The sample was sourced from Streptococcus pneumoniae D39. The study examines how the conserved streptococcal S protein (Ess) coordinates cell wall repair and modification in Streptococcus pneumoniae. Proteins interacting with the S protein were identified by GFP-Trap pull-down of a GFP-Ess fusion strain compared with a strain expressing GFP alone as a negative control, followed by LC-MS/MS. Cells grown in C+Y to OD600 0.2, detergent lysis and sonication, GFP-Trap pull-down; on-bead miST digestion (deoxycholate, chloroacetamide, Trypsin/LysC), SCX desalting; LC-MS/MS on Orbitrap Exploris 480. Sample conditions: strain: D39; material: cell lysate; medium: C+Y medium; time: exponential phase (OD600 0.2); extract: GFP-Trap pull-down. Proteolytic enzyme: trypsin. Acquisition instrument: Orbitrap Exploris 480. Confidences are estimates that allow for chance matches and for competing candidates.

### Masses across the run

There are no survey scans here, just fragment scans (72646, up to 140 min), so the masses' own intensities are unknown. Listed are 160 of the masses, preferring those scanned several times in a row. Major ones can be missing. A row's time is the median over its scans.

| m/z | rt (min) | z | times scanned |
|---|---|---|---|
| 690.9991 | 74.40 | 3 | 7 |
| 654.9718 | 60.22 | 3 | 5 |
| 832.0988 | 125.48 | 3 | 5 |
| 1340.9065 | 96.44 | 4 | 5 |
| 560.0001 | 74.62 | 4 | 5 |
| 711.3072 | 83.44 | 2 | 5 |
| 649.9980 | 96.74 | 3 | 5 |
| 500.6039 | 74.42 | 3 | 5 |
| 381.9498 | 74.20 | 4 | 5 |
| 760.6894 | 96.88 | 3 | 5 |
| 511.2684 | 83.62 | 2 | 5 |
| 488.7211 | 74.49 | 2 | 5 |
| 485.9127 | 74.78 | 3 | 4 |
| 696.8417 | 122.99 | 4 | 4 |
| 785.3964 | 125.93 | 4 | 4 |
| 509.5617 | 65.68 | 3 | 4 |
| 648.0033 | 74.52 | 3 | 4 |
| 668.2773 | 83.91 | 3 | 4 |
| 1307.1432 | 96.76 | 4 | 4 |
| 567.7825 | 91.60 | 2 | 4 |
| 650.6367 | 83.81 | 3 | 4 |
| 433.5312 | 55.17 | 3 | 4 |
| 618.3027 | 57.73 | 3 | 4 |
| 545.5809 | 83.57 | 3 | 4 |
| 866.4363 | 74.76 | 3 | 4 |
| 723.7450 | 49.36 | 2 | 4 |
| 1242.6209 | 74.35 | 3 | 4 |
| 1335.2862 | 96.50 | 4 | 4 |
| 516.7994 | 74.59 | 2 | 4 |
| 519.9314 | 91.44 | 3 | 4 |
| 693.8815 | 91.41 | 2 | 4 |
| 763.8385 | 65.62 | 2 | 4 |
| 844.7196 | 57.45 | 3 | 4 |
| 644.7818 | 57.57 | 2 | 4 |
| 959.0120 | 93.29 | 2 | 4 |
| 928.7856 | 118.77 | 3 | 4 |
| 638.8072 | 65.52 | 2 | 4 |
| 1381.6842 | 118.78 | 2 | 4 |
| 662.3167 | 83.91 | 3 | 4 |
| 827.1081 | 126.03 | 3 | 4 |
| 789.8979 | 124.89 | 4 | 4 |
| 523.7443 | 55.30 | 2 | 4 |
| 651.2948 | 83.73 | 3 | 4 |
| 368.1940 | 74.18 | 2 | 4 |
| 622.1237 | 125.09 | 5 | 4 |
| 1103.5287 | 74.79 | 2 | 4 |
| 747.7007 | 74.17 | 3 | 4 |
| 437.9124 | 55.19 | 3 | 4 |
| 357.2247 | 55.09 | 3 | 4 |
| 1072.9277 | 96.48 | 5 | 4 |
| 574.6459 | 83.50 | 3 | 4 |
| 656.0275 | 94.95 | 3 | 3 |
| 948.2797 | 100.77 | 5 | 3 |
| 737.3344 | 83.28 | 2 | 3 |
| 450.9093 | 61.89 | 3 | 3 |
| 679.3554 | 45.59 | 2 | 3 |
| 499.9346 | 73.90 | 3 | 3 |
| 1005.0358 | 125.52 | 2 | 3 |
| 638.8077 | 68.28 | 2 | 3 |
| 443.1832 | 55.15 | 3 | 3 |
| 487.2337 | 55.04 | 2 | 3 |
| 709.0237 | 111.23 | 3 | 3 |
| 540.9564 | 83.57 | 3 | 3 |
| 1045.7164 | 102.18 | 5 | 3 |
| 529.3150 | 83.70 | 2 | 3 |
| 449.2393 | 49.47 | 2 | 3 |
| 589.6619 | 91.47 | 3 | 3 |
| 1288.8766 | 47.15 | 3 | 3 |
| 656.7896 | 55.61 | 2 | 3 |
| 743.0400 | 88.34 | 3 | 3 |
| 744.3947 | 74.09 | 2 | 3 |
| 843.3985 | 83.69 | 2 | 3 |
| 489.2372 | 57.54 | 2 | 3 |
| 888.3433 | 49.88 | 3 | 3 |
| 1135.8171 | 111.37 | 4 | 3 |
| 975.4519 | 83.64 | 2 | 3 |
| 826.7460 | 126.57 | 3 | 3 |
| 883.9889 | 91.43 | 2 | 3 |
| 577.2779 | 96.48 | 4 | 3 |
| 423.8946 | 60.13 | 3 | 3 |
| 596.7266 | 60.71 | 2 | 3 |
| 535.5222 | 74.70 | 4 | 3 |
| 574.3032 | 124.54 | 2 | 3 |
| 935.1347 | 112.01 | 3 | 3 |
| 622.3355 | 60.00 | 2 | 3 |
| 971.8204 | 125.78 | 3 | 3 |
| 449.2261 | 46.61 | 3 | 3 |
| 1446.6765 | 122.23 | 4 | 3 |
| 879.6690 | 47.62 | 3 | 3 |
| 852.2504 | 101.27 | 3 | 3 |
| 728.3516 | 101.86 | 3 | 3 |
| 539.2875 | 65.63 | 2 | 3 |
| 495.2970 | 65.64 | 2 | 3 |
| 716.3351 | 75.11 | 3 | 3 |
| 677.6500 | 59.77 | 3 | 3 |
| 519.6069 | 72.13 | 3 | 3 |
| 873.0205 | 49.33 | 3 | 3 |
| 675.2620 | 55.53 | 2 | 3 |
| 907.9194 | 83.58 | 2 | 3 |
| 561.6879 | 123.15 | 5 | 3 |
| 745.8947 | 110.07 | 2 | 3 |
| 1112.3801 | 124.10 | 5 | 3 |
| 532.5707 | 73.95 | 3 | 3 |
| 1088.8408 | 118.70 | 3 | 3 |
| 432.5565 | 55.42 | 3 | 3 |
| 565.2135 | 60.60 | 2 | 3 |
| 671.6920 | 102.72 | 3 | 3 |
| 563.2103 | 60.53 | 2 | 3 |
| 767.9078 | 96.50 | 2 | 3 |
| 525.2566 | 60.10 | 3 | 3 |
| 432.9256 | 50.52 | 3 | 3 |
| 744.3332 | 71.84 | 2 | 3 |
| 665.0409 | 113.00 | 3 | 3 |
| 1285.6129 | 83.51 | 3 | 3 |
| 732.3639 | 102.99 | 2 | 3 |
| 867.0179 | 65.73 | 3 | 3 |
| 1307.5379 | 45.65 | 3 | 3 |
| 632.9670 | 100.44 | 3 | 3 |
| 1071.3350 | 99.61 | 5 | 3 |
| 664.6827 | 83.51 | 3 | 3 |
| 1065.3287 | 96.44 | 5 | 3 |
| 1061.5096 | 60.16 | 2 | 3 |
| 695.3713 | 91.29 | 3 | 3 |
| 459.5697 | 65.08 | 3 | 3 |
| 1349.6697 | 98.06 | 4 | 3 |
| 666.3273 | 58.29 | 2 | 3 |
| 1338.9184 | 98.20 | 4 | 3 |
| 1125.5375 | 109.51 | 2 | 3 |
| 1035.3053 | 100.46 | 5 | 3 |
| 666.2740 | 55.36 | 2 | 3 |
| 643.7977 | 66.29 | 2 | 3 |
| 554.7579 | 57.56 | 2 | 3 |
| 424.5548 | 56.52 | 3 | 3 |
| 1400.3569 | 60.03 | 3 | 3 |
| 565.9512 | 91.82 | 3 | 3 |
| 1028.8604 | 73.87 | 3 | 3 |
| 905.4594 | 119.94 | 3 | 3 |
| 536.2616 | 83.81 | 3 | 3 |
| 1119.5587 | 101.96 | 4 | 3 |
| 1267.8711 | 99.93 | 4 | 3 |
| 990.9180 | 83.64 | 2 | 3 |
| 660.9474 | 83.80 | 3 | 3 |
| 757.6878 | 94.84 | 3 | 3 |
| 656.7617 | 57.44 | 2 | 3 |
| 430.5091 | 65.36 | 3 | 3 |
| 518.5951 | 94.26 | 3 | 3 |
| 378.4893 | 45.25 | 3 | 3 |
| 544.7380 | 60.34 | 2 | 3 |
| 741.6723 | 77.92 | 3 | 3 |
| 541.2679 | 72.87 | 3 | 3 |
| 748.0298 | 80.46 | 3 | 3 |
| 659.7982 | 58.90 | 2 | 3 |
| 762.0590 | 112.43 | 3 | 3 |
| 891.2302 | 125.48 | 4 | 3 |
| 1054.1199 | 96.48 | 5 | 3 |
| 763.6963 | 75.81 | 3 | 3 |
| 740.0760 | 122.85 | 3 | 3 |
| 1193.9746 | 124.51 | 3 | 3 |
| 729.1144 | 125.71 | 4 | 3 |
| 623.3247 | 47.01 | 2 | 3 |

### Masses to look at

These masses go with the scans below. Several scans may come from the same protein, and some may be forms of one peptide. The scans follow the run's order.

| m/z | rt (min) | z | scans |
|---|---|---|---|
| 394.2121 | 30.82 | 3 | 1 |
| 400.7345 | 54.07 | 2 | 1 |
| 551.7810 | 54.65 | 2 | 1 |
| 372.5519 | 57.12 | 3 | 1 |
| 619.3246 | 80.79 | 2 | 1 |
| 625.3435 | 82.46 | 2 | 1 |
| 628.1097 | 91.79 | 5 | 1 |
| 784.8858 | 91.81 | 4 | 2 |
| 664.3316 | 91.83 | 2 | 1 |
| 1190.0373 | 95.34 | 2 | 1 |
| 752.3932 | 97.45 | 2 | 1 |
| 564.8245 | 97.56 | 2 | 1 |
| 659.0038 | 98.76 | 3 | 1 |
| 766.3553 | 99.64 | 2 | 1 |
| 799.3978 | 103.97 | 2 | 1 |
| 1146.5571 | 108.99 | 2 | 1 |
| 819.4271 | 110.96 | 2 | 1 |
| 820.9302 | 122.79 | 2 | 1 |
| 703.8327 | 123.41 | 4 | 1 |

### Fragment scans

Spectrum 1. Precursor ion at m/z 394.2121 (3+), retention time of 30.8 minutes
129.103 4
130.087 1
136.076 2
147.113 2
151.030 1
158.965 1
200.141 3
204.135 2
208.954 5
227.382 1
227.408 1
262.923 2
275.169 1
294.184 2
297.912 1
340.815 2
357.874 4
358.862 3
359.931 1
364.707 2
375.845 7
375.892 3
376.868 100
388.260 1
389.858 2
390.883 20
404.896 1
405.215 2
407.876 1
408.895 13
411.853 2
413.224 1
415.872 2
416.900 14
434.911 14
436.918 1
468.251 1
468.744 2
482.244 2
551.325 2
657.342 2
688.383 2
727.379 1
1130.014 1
Ions assigned: y1 +K 147.113; y2 +G 204.135; y3 +A 275.169; y4 +L 388.260; y5 +Y 551.325; y6 +H 688.383; y7^2 +H 413.224; y1-H2O 129.103; y1-NH3 130.087; y8-NH3^2 468.744; a2 200.141; Y immonium 136.076
Peptide call: NIQHHYLAGK
Match confidence: very likely
From: Ornithine carbamoyltransferase (arcB, Q04I25)

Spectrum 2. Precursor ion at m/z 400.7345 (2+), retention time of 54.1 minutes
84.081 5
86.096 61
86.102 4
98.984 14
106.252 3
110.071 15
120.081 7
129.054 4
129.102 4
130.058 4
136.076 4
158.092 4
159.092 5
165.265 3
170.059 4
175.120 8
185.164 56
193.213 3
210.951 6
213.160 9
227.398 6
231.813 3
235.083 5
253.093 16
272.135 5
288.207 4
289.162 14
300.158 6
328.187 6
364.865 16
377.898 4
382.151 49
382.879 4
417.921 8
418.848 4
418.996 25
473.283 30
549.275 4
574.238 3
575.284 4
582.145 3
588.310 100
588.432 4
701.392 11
Ions assigned: y1 +R 175.120; y3 +GG 289.162; y5 +AL 473.283; y6 +D 588.310; y7 +I 701.392; b2 +VI 213.160; b3 +D 328.187; y1-NH3 158.092; y3-NH3 272.135; a2 185.164; internal IDA 300.158; L/I immonium 86.096
Peptide call: VIDALGGR
Match confidence: likely
From: PTS system sucrose-specific EIIBCA component (SPD_1532, A0A0H2ZRJ4), if the peptide is right

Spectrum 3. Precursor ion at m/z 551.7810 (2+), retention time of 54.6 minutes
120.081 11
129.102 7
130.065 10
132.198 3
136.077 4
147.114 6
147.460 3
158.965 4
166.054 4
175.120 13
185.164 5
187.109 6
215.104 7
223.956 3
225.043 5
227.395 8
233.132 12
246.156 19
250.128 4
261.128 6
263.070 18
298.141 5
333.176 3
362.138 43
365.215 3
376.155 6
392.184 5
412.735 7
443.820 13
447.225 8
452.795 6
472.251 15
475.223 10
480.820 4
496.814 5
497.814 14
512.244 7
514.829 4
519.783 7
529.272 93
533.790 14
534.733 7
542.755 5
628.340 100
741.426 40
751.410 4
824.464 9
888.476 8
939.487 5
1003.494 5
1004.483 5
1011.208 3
Ions assigned: y1 +R 175.120; y2 +A 246.156; y4 +PE 472.251; y5 +G 529.272; y6 +V 628.340; y7 +I 741.426; y8 +M(+15.99) 888.476; y9 +D 1003.494; b2 +VD 215.104; b3 +M(+15.99) 362.138; b4 +I 475.223; y5-NH3 512.244; y8-CH4SO 824.464; y9-CH4SO 939.487; b3-CH4SO 298.141; a2 187.109; a4 447.225; prec-CH4SO^2 519.783; internal M(+15.99)I-CO 233.132; internal M(+15.99)I 261.128; internal DM(+15.99) 263.070; internal DM(+15.99)I 376.155
Peptide call: VDM(+15.99)IVGPEAR
Match confidence: near certain
From: Adenine phosphoribosyltransferase (apt, Q04JH1)

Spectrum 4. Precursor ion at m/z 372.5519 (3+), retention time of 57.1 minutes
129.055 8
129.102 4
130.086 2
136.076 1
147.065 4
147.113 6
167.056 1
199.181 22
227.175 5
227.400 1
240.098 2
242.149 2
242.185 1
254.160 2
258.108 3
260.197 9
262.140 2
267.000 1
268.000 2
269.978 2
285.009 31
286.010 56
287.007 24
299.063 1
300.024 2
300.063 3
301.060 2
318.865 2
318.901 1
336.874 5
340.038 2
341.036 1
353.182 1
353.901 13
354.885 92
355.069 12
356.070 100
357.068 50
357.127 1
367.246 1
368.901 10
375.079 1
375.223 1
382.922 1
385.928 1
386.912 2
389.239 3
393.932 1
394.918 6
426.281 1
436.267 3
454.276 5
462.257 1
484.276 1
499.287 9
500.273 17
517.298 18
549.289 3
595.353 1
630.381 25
Ions assigned: y1 +K 147.113; y2 +D 262.140; y3 +I 375.223; y4 +S 462.257; y5 +S 549.289; b2 +RP 254.160; b3 +I 367.246; b4 +S 454.276; y1-H2O 129.102; y1-NH3 130.086; b4-H2O 436.267; a4 426.281
Peptide call: RPISISSIDK
Match confidence: very likely
From: Dihydroorotate dehydrogenase B (NAD(+)), electron transfer subunit (pyrK, Q97R66)

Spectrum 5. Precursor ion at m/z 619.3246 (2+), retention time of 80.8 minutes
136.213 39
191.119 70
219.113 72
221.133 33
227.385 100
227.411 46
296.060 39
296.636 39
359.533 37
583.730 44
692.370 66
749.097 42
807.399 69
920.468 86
Ions assigned: y6 692.370; y7 +D 807.399; y8 +L 920.468; b2 +AF 219.113; a2 191.119
Peptide call: AFVLDSTETVR
Match confidence: very likely
From: 33 kDa chaperonin (hslO, Q04HY8)

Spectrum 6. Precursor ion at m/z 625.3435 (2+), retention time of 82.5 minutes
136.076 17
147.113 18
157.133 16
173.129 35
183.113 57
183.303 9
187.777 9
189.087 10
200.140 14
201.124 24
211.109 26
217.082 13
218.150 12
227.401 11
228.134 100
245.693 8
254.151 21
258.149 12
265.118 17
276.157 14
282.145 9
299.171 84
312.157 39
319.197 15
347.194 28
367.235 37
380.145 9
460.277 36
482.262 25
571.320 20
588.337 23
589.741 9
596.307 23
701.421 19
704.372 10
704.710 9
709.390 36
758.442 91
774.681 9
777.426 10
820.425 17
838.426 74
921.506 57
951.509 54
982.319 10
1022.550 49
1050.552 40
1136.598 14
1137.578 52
Ions assigned: y1 +K 147.113; y2 +A 218.150; y3 +T 319.197; y4 +Y 482.262; y5 +N 596.307; y6 +L 709.390; y7 +E 838.426; y8 +I 951.509; y9 +A 1022.550; y10 +N 1136.598; b2 +LN 228.134; b3 +A 299.171; y2-NH3 201.124; y7-H2O 820.425; b2-NH3 211.109; b3-NH3 282.145; a2 200.140; internal YT 265.118; Y immonium 136.076
Peptide call: LNAIELNYTAK
Match confidence: near certain
From: Elongation factor 4 (lepA, Q04KB7)
Apparently also in the isolation window: LSEYGLQLAEK (2+, m/z 625.83): y2 276.157; y3 347.194; y4 460.277; y5 588.337; y6 701.421; y7 758.442; y8 921.506; y9 1050.552; y10 1137.578

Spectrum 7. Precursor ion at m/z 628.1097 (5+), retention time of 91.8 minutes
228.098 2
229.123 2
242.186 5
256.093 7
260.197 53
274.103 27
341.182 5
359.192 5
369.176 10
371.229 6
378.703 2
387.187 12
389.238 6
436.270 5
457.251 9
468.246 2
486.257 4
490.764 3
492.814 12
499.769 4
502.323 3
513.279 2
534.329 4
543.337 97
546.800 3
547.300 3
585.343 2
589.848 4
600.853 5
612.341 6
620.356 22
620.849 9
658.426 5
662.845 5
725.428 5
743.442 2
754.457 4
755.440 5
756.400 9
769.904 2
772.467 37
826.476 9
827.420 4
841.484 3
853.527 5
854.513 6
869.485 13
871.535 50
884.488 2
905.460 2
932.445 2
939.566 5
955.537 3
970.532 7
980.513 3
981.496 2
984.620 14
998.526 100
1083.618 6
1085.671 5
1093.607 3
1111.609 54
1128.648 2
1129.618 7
Ions assigned: y4 457.251; y5 +K 585.343; y8 +DAI 884.488; y9 +A 955.537; y10^2 +H 546.800; y12^2 +TM 662.845; y14^2 +TL 769.904; y15^2 +D 827.420; y17^2 +GV 905.460; y25^3 932.445; b2 +EV 229.123; y10^2 M+1 547.300
Peptide call: EVISADYEKEYGVDTLTMHADAIKPGQR
Match confidence: very likely
From: Adenine phosphoribosyltransferase (apt, Q04JH1)

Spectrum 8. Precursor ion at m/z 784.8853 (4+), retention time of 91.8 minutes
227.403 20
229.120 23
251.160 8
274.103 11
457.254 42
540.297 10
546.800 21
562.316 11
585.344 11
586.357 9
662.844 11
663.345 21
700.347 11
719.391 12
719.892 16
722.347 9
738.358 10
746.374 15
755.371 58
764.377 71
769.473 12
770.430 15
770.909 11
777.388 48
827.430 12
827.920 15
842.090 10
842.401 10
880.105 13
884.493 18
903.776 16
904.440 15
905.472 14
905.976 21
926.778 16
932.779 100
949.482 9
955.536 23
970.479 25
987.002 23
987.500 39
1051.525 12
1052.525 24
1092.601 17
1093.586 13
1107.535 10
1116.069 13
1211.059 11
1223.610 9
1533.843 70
Same neutral mass as scan 7, at another charge and at about the same time. The peaks in common include scan 7's y4, y5, y8, y9, y10^2, y12^2, y15^2 and y17^2.
Ions assigned: y4 457.254; y5 +K 585.344; y7 +AI 769.473; y8 +D 884.493; y9 +A 955.536; y10 +H 1092.601; y10^2 546.800; y12^2 +TM 662.844; y13^2 +L 719.391; y15^2 +DT 827.430; y17^2 +GV 905.472; y18^2 +Y 987.002; y19^2 +E 1051.525; b2 +EV 229.120; b22-H2O^2 1211.059; internal SAD 274.103; y13^2 M+1 719.892; y17^2 M+1 905.976; y18^2 M+1 987.500
Peptide call: EVISADYEKEYGVDTLTMHADAIKPGQR
Match confidence: near certain
From: Adenine phosphoribosyltransferase (apt, Q04JH1)

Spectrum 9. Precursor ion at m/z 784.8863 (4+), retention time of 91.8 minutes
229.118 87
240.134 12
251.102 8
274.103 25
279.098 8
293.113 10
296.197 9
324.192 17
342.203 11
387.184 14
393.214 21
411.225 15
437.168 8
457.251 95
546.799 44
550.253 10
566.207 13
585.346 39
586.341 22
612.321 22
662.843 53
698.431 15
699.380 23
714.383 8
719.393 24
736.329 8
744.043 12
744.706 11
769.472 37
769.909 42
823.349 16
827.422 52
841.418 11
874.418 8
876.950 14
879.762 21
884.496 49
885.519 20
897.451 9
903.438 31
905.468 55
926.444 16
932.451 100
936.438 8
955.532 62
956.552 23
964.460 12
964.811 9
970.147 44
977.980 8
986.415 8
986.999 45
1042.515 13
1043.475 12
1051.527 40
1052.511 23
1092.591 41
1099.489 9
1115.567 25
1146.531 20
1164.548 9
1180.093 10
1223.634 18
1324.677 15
The same neutral mass as scan 7, in a different charge state and at about the same time. Recurring here: that scan's y8, y9, y10^2, y12^2, y14^2, y15^2, y17^2 and y25^3.
Ions assigned: y4 457.251; y5 +K 585.346; y6 +I 698.431; y7 +A 769.472; y8 +D 884.496; y9 +A 955.532; y10 +H 1092.591; y10^2 546.799; y11 +M 1223.634; y11^2 612.321; y12 +T 1324.677; y12^2 662.843; y13^2 +L 719.393; y14^2 +T 769.909; y15^2 +D 827.422; y16^2 +V 876.950; y17^2 +G 905.468; y18^2 +Y 986.999; y19^2 +E 1051.527; y20^2 +K 1115.567; y20^3 744.043; y21^2 +E 1180.093; y22^3 +Y 841.418; y23^3 +D 879.762; y24^3 +A 903.438; y25^3 +S 932.451; y26^3 +I 970.147; b2 +EV 229.118; b3 +I 342.203; b10 1164.548; b25^3 926.444; y19-H2O^2 1042.515; b3-H2O 324.192; b4-H2O 411.225; b10-H2O 1146.531; internal DY-CO 251.102; internal SAD 274.103; internal DY 279.098; internal YE 293.113; internal SADY 437.168; internal YEKE 550.253
Peptide call: EVISADYEKEYGVDTLTMHADAIKPGQR
Match confidence: near certain
From: Adenine phosphoribosyltransferase (apt, Q04JH1)

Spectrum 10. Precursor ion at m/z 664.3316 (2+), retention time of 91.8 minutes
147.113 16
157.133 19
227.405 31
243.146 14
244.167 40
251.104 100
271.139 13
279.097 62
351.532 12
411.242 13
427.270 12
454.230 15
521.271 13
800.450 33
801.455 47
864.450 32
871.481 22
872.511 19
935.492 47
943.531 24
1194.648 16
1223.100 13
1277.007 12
Ions assigned: y1 +K 147.113; y2 +P 244.167; y4 +NY 521.271; y7 +TIE 864.450; y8 +A 935.492; b2 +DY 279.097; a2 251.104
Peptide call: DYIATIENYPK isolated at M+1
Match confidence: near certain
From: Adenine phosphoribosyltransferase (apt, Q04JH1)

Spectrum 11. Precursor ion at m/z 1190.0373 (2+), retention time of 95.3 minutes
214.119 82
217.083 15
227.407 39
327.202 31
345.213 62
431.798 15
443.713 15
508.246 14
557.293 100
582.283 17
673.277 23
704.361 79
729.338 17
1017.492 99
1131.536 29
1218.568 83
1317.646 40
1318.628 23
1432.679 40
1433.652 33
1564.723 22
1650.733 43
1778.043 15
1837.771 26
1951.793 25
Ions assigned: y3 +PTK 345.213; y5 +PD 557.293; y6 +F 704.361; y9 +PSE 1017.492; y10 +N 1131.536; y11 +S 1218.568; y12 +V 1317.646; y13 +D 1432.679; y15 +SM 1650.733; y18 +DGE 1951.793; b2 +VN 214.119; b3 +L 327.202; b7 729.338; b6-H2O 582.283; internal TD 217.083
Peptide call: VNLTDGESMDVSNPSEFPDPTK
Match confidence: near certain
From: Elongation factor 4 (lepA, Q04KB7)

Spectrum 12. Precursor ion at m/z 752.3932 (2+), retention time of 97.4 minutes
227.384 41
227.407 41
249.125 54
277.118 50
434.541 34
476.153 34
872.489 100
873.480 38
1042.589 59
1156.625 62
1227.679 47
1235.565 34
Ions assigned: y7 872.489; y9 +GI 1042.589; y10 +N 1156.625; y11 +A 1227.679; b2 +FE 277.118; a2 249.125
Peptide call: FEANGIQVEEIVR
Match confidence: very likely
From: Acetoin utilization protein AcuB, putative (SPD_0657, A0A0H2ZPI9)

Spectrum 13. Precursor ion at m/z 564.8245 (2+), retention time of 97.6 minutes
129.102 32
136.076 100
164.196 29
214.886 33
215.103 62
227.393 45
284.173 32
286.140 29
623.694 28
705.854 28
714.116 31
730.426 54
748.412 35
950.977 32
Ions assigned: y2 +HK 284.173; y6 730.426; b2 +VD 215.103; b3 +A 286.140; y1-H2O 129.102
Peptide call: VDALSFIVHK
Match confidence: very likely
From: Elongation factor 4 (lepA, Q04KB7)

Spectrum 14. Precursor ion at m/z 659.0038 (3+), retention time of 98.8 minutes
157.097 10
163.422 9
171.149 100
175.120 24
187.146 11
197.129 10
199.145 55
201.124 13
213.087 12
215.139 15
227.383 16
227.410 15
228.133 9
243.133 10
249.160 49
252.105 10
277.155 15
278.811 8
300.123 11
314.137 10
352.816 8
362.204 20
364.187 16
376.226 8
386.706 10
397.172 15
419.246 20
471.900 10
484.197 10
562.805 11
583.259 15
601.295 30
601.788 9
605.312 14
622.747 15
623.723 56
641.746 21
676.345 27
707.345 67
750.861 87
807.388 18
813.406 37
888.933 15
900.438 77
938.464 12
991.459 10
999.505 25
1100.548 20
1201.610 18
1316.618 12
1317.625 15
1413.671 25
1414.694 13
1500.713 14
Ions assigned: y1 +R 175.120; y3 +LM 419.246; y5 +AD 605.312; y6 +A 676.345; y7 +H 813.406; y8 +S 900.438; y9 +V 999.505; y10 +T 1100.548; y11 +T 1201.610; y11^2 601.295; y12 +D 1316.618; y13 +P 1413.671; y13^2 707.345; y14 +S 1500.713; y14^2 750.861; y15^2 +I 807.388; y16^2 +Y 888.933; y17^2 +V 938.464; b2 +VV 199.145; b3 +Y 362.204; a2 171.149; internal IS 201.124; internal PD 213.087; internal YI-CO 249.160; internal YI 277.155; internal PDT 314.137; internal YIS 364.187; internal VYI 376.226; y12 M+1 1317.625
Peptide call: VVYISPDTTVSHAADLMR
Match confidence: near certain
From: Acetoin utilization protein AcuB, putative (SPD_0657, A0A0H2ZPI9)

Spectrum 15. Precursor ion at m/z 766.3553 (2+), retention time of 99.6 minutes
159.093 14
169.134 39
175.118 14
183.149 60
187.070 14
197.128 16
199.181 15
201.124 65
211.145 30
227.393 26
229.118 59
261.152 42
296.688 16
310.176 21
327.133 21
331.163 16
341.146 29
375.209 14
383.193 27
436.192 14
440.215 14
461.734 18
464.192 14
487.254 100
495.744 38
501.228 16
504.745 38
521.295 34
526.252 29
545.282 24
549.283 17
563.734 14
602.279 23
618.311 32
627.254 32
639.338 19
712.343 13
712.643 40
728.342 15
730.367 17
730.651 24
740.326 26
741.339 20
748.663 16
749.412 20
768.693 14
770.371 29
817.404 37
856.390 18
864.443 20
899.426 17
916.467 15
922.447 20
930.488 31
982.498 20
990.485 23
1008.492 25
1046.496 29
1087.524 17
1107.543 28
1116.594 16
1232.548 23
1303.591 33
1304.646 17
Ions assigned: y2 +YK 310.176; y4 +TD 526.252; y5 +I 639.338; y6 +M 770.371; y7 +E 899.426; y8 +F 1046.496; y10 +GE 1232.548; y11 +A 1303.591; b2 +VE 229.118; a2 201.124
Peptide call: VEAGEFEMITDYK
Match confidence: very likely
From: Ribonuclease 3 (rnc, Q04K72)

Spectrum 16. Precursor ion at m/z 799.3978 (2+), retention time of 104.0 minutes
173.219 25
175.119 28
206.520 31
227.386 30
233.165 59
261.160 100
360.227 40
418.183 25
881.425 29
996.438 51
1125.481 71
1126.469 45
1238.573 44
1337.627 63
Ions assigned: y1 +R 175.119; y8 996.438; y9 +E 1125.481; y10 +L 1238.573; y11 +V 1337.627; b2 +IF 261.160; b3 +V 360.227; a2 233.165
Peptide call: IFVLEDDFSQQTR
Match confidence: near certain
From: Response regulator BlpR (blpR, A0A0H2ZLB7)

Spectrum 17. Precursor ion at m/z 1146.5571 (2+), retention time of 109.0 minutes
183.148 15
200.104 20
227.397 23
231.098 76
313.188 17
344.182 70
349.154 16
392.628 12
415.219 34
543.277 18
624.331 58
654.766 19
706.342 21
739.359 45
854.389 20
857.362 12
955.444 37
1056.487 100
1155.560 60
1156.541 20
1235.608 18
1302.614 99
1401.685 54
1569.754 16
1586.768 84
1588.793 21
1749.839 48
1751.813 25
Ions assigned: y6 624.331; y7 +D 739.359; y8 +D 854.389; y9 +T 955.444; y10 +T 1056.487; y11 +V 1155.560; y12 +F 1302.614; y13 +V 1401.685; y15 +GQ 1586.768; y16 +Y 1749.839; b2 +TE 231.098; b3 +L 344.182; b4 +A 415.219; b5 +Q 543.277; b6 +Y 706.342; y15-NH3 1569.754; internal AQ 200.104; internal LAQ 313.188
Peptide call: TELAQYGQVFVTTDDGSYGIK
Match confidence: near certain
From: Dihydroorotate dehydrogenase B (NAD(+)), electron transfer subunit (pyrK, Q97R66)

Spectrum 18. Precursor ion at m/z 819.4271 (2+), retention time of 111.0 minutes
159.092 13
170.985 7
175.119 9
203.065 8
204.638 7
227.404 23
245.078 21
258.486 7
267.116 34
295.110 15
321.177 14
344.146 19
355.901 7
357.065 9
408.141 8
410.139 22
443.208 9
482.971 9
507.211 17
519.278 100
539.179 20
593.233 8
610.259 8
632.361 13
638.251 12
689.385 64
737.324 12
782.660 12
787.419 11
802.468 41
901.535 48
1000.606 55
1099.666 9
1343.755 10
Ions assigned: y3 +SSK 321.177; y5 +PT 519.278; y6 +L 632.361; y7 +G 689.385; y8 +L 802.468; y9 +V 901.535; y10 +V 1000.606; y11 +V 1099.666; y13 +DE 1343.755; b2 +MY 295.110; b3 +D 410.139; b4 +E 539.179; b5 +V 638.251; b6 +V 737.324; a2 267.116; a5 610.259; internal DE 245.078; internal DEV 344.146; internal YDE 408.141; internal YDEV 507.211
Peptide call: MYDEVVVLGLPTSSK
Match confidence: near certain
From: PTS system sucrose-specific EIIBCA component (SPD_1532, A0A0H2ZRJ4)

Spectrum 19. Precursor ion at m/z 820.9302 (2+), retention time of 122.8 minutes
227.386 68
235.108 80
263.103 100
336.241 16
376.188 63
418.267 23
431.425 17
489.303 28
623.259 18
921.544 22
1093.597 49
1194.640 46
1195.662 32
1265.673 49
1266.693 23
Ions assigned: y4 418.267; y5 +A 489.303; y9 921.544; y11 +GD 1093.597; y12 +T 1194.640; y13 +A 1265.673; b2 +DF 263.103; b3 +L 376.188; a2 235.108
Peptide call: DFLATGDVGYIAASIK
Match confidence: very likely
From: Elongation factor 4 (lepA, Q04KB7)

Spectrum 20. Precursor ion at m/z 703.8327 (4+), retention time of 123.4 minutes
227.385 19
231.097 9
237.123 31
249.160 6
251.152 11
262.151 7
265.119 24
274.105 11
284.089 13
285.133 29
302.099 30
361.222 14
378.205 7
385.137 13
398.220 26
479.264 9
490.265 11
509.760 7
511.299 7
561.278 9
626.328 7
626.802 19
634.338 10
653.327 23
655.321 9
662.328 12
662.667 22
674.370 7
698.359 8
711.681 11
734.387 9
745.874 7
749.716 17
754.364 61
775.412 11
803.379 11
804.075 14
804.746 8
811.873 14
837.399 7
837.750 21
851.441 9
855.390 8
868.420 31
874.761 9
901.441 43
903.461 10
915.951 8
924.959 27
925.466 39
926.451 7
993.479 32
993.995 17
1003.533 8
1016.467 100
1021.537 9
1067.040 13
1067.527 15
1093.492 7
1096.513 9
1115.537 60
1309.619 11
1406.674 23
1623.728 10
Ions assigned: y2 +SR 262.151; y3 +V 361.222; y4 +E 490.265; y5 +Y 653.327; y6 +T 754.364; y7 +F 901.441; y8 +D 1016.467; y9 +V 1115.537; y10^2 +H 626.802; y11 +G 1309.619; y11^2 655.321; y12 +P 1406.674; y14^2 +DT 811.873; y15^2 +I 868.420; y16^2 +L 924.959; y17^2 +H 993.479; y17^3 662.667; y18^2 +F 1067.040; y18^3 711.681; b3 +DGE 302.099; y4-NH3^2 237.123; y16-H2O^2 915.951; b3-H2O 284.089; b4-H2O 385.137; a3 274.105; internal ET 231.097; internal HL 251.152; internal TY 265.119; internal FH 285.133; internal TYI 378.205; internal IFH 398.220; internal HLID 479.264; y16^2 M+1 925.466
Peptide call: DGETYIFHLIDTPGHVDFTYEVSR isolated at M+1
Match confidence: very likely
From: Elongation factor 4 (lepA, Q04KB7)

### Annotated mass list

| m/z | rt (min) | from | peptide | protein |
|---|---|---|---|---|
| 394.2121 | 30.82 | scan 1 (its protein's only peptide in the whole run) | NIQHHYLAGK | arcB (rests on one peptide) |
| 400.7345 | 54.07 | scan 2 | VIDALGGR (uncertain) | PTS system sucrose-specific EIIBCA component (A0A0H2ZRJ4), if the peptide is right |
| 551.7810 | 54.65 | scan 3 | VDM(+15.99)IVGPEAR | apt |
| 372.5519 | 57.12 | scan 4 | RPISISSIDK | pyrK |
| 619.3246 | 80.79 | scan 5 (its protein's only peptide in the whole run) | AFVLDSTETVR | hslO (rests on one peptide) |
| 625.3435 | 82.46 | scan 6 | LNAIELNYTAK | lepA |
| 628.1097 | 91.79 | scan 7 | EVISADYEKEYGVDTLTMHADAIKPGQR | apt |
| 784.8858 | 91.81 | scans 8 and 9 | EVISADYEKEYGVDTLTMHADAIKPGQR | apt |
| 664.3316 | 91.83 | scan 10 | DYIATIENYPK isolated at M+1 | apt |
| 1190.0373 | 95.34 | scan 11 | VNLTDGESMDVSNPSEFPDPTK | lepA |
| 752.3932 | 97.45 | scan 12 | FEANGIQVEEIVR | Acetoin utilization protein AcuB, putative (A0A0H2ZPI9) |
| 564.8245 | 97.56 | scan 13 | VDALSFIVHK | lepA |
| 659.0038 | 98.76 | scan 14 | VVYISPDTTVSHAADLMR | Acetoin utilization protein AcuB, putative (A0A0H2ZPI9) |
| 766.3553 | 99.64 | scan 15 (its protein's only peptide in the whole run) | VEAGEFEMITDYK | rnc (rests on one peptide) |
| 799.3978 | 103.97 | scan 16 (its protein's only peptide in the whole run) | IFVLEDDFSQQTR | blpR (rests on one peptide) |
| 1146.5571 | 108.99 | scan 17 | TELAQYGQVFVTTDDGSYGIK | pyrK |
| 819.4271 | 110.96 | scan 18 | MYDEVVVLGLPTSSK | PTS system sucrose-specific EIIBCA component (A0A0H2ZRJ4) |
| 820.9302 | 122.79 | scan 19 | DFLATGDVGYIAASIK | lepA |
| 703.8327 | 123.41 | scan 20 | DGETYIFHLIDTPGHVDFTYEVSR isolated at M+1 | lepA |

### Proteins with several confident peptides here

- Scans 3, 7, 8, 9 and 10: 3 peptides of Adenine phosphoribosyltransferase (apt, Q04JH1). These scans cover residues 5-15, 49-58 and 86-113 of its 170 residues.
- Scans 4 and 17: 2 peptides of Dihydroorotate dehydrogenase B (NAD(+)), electron transfer subunit (pyrK, Q97R66). These scans cover residues 45-54 and 145-165 of its 250 residues.
- Scans 6, 11, 13, 19 and 20: 5 peptides of Elongation factor 4 (lepA, Q04KB7). These scans cover residues 65-99, 257-272, 383-404 and 502-511 of its 607 residues.
- Scans 12 and 14: 2 peptides of Acetoin utilization protein AcuB, putative (SPD_0657, A0A0H2ZPI9). These scans cover residues 11-28 and 200-212 of its 218 residues.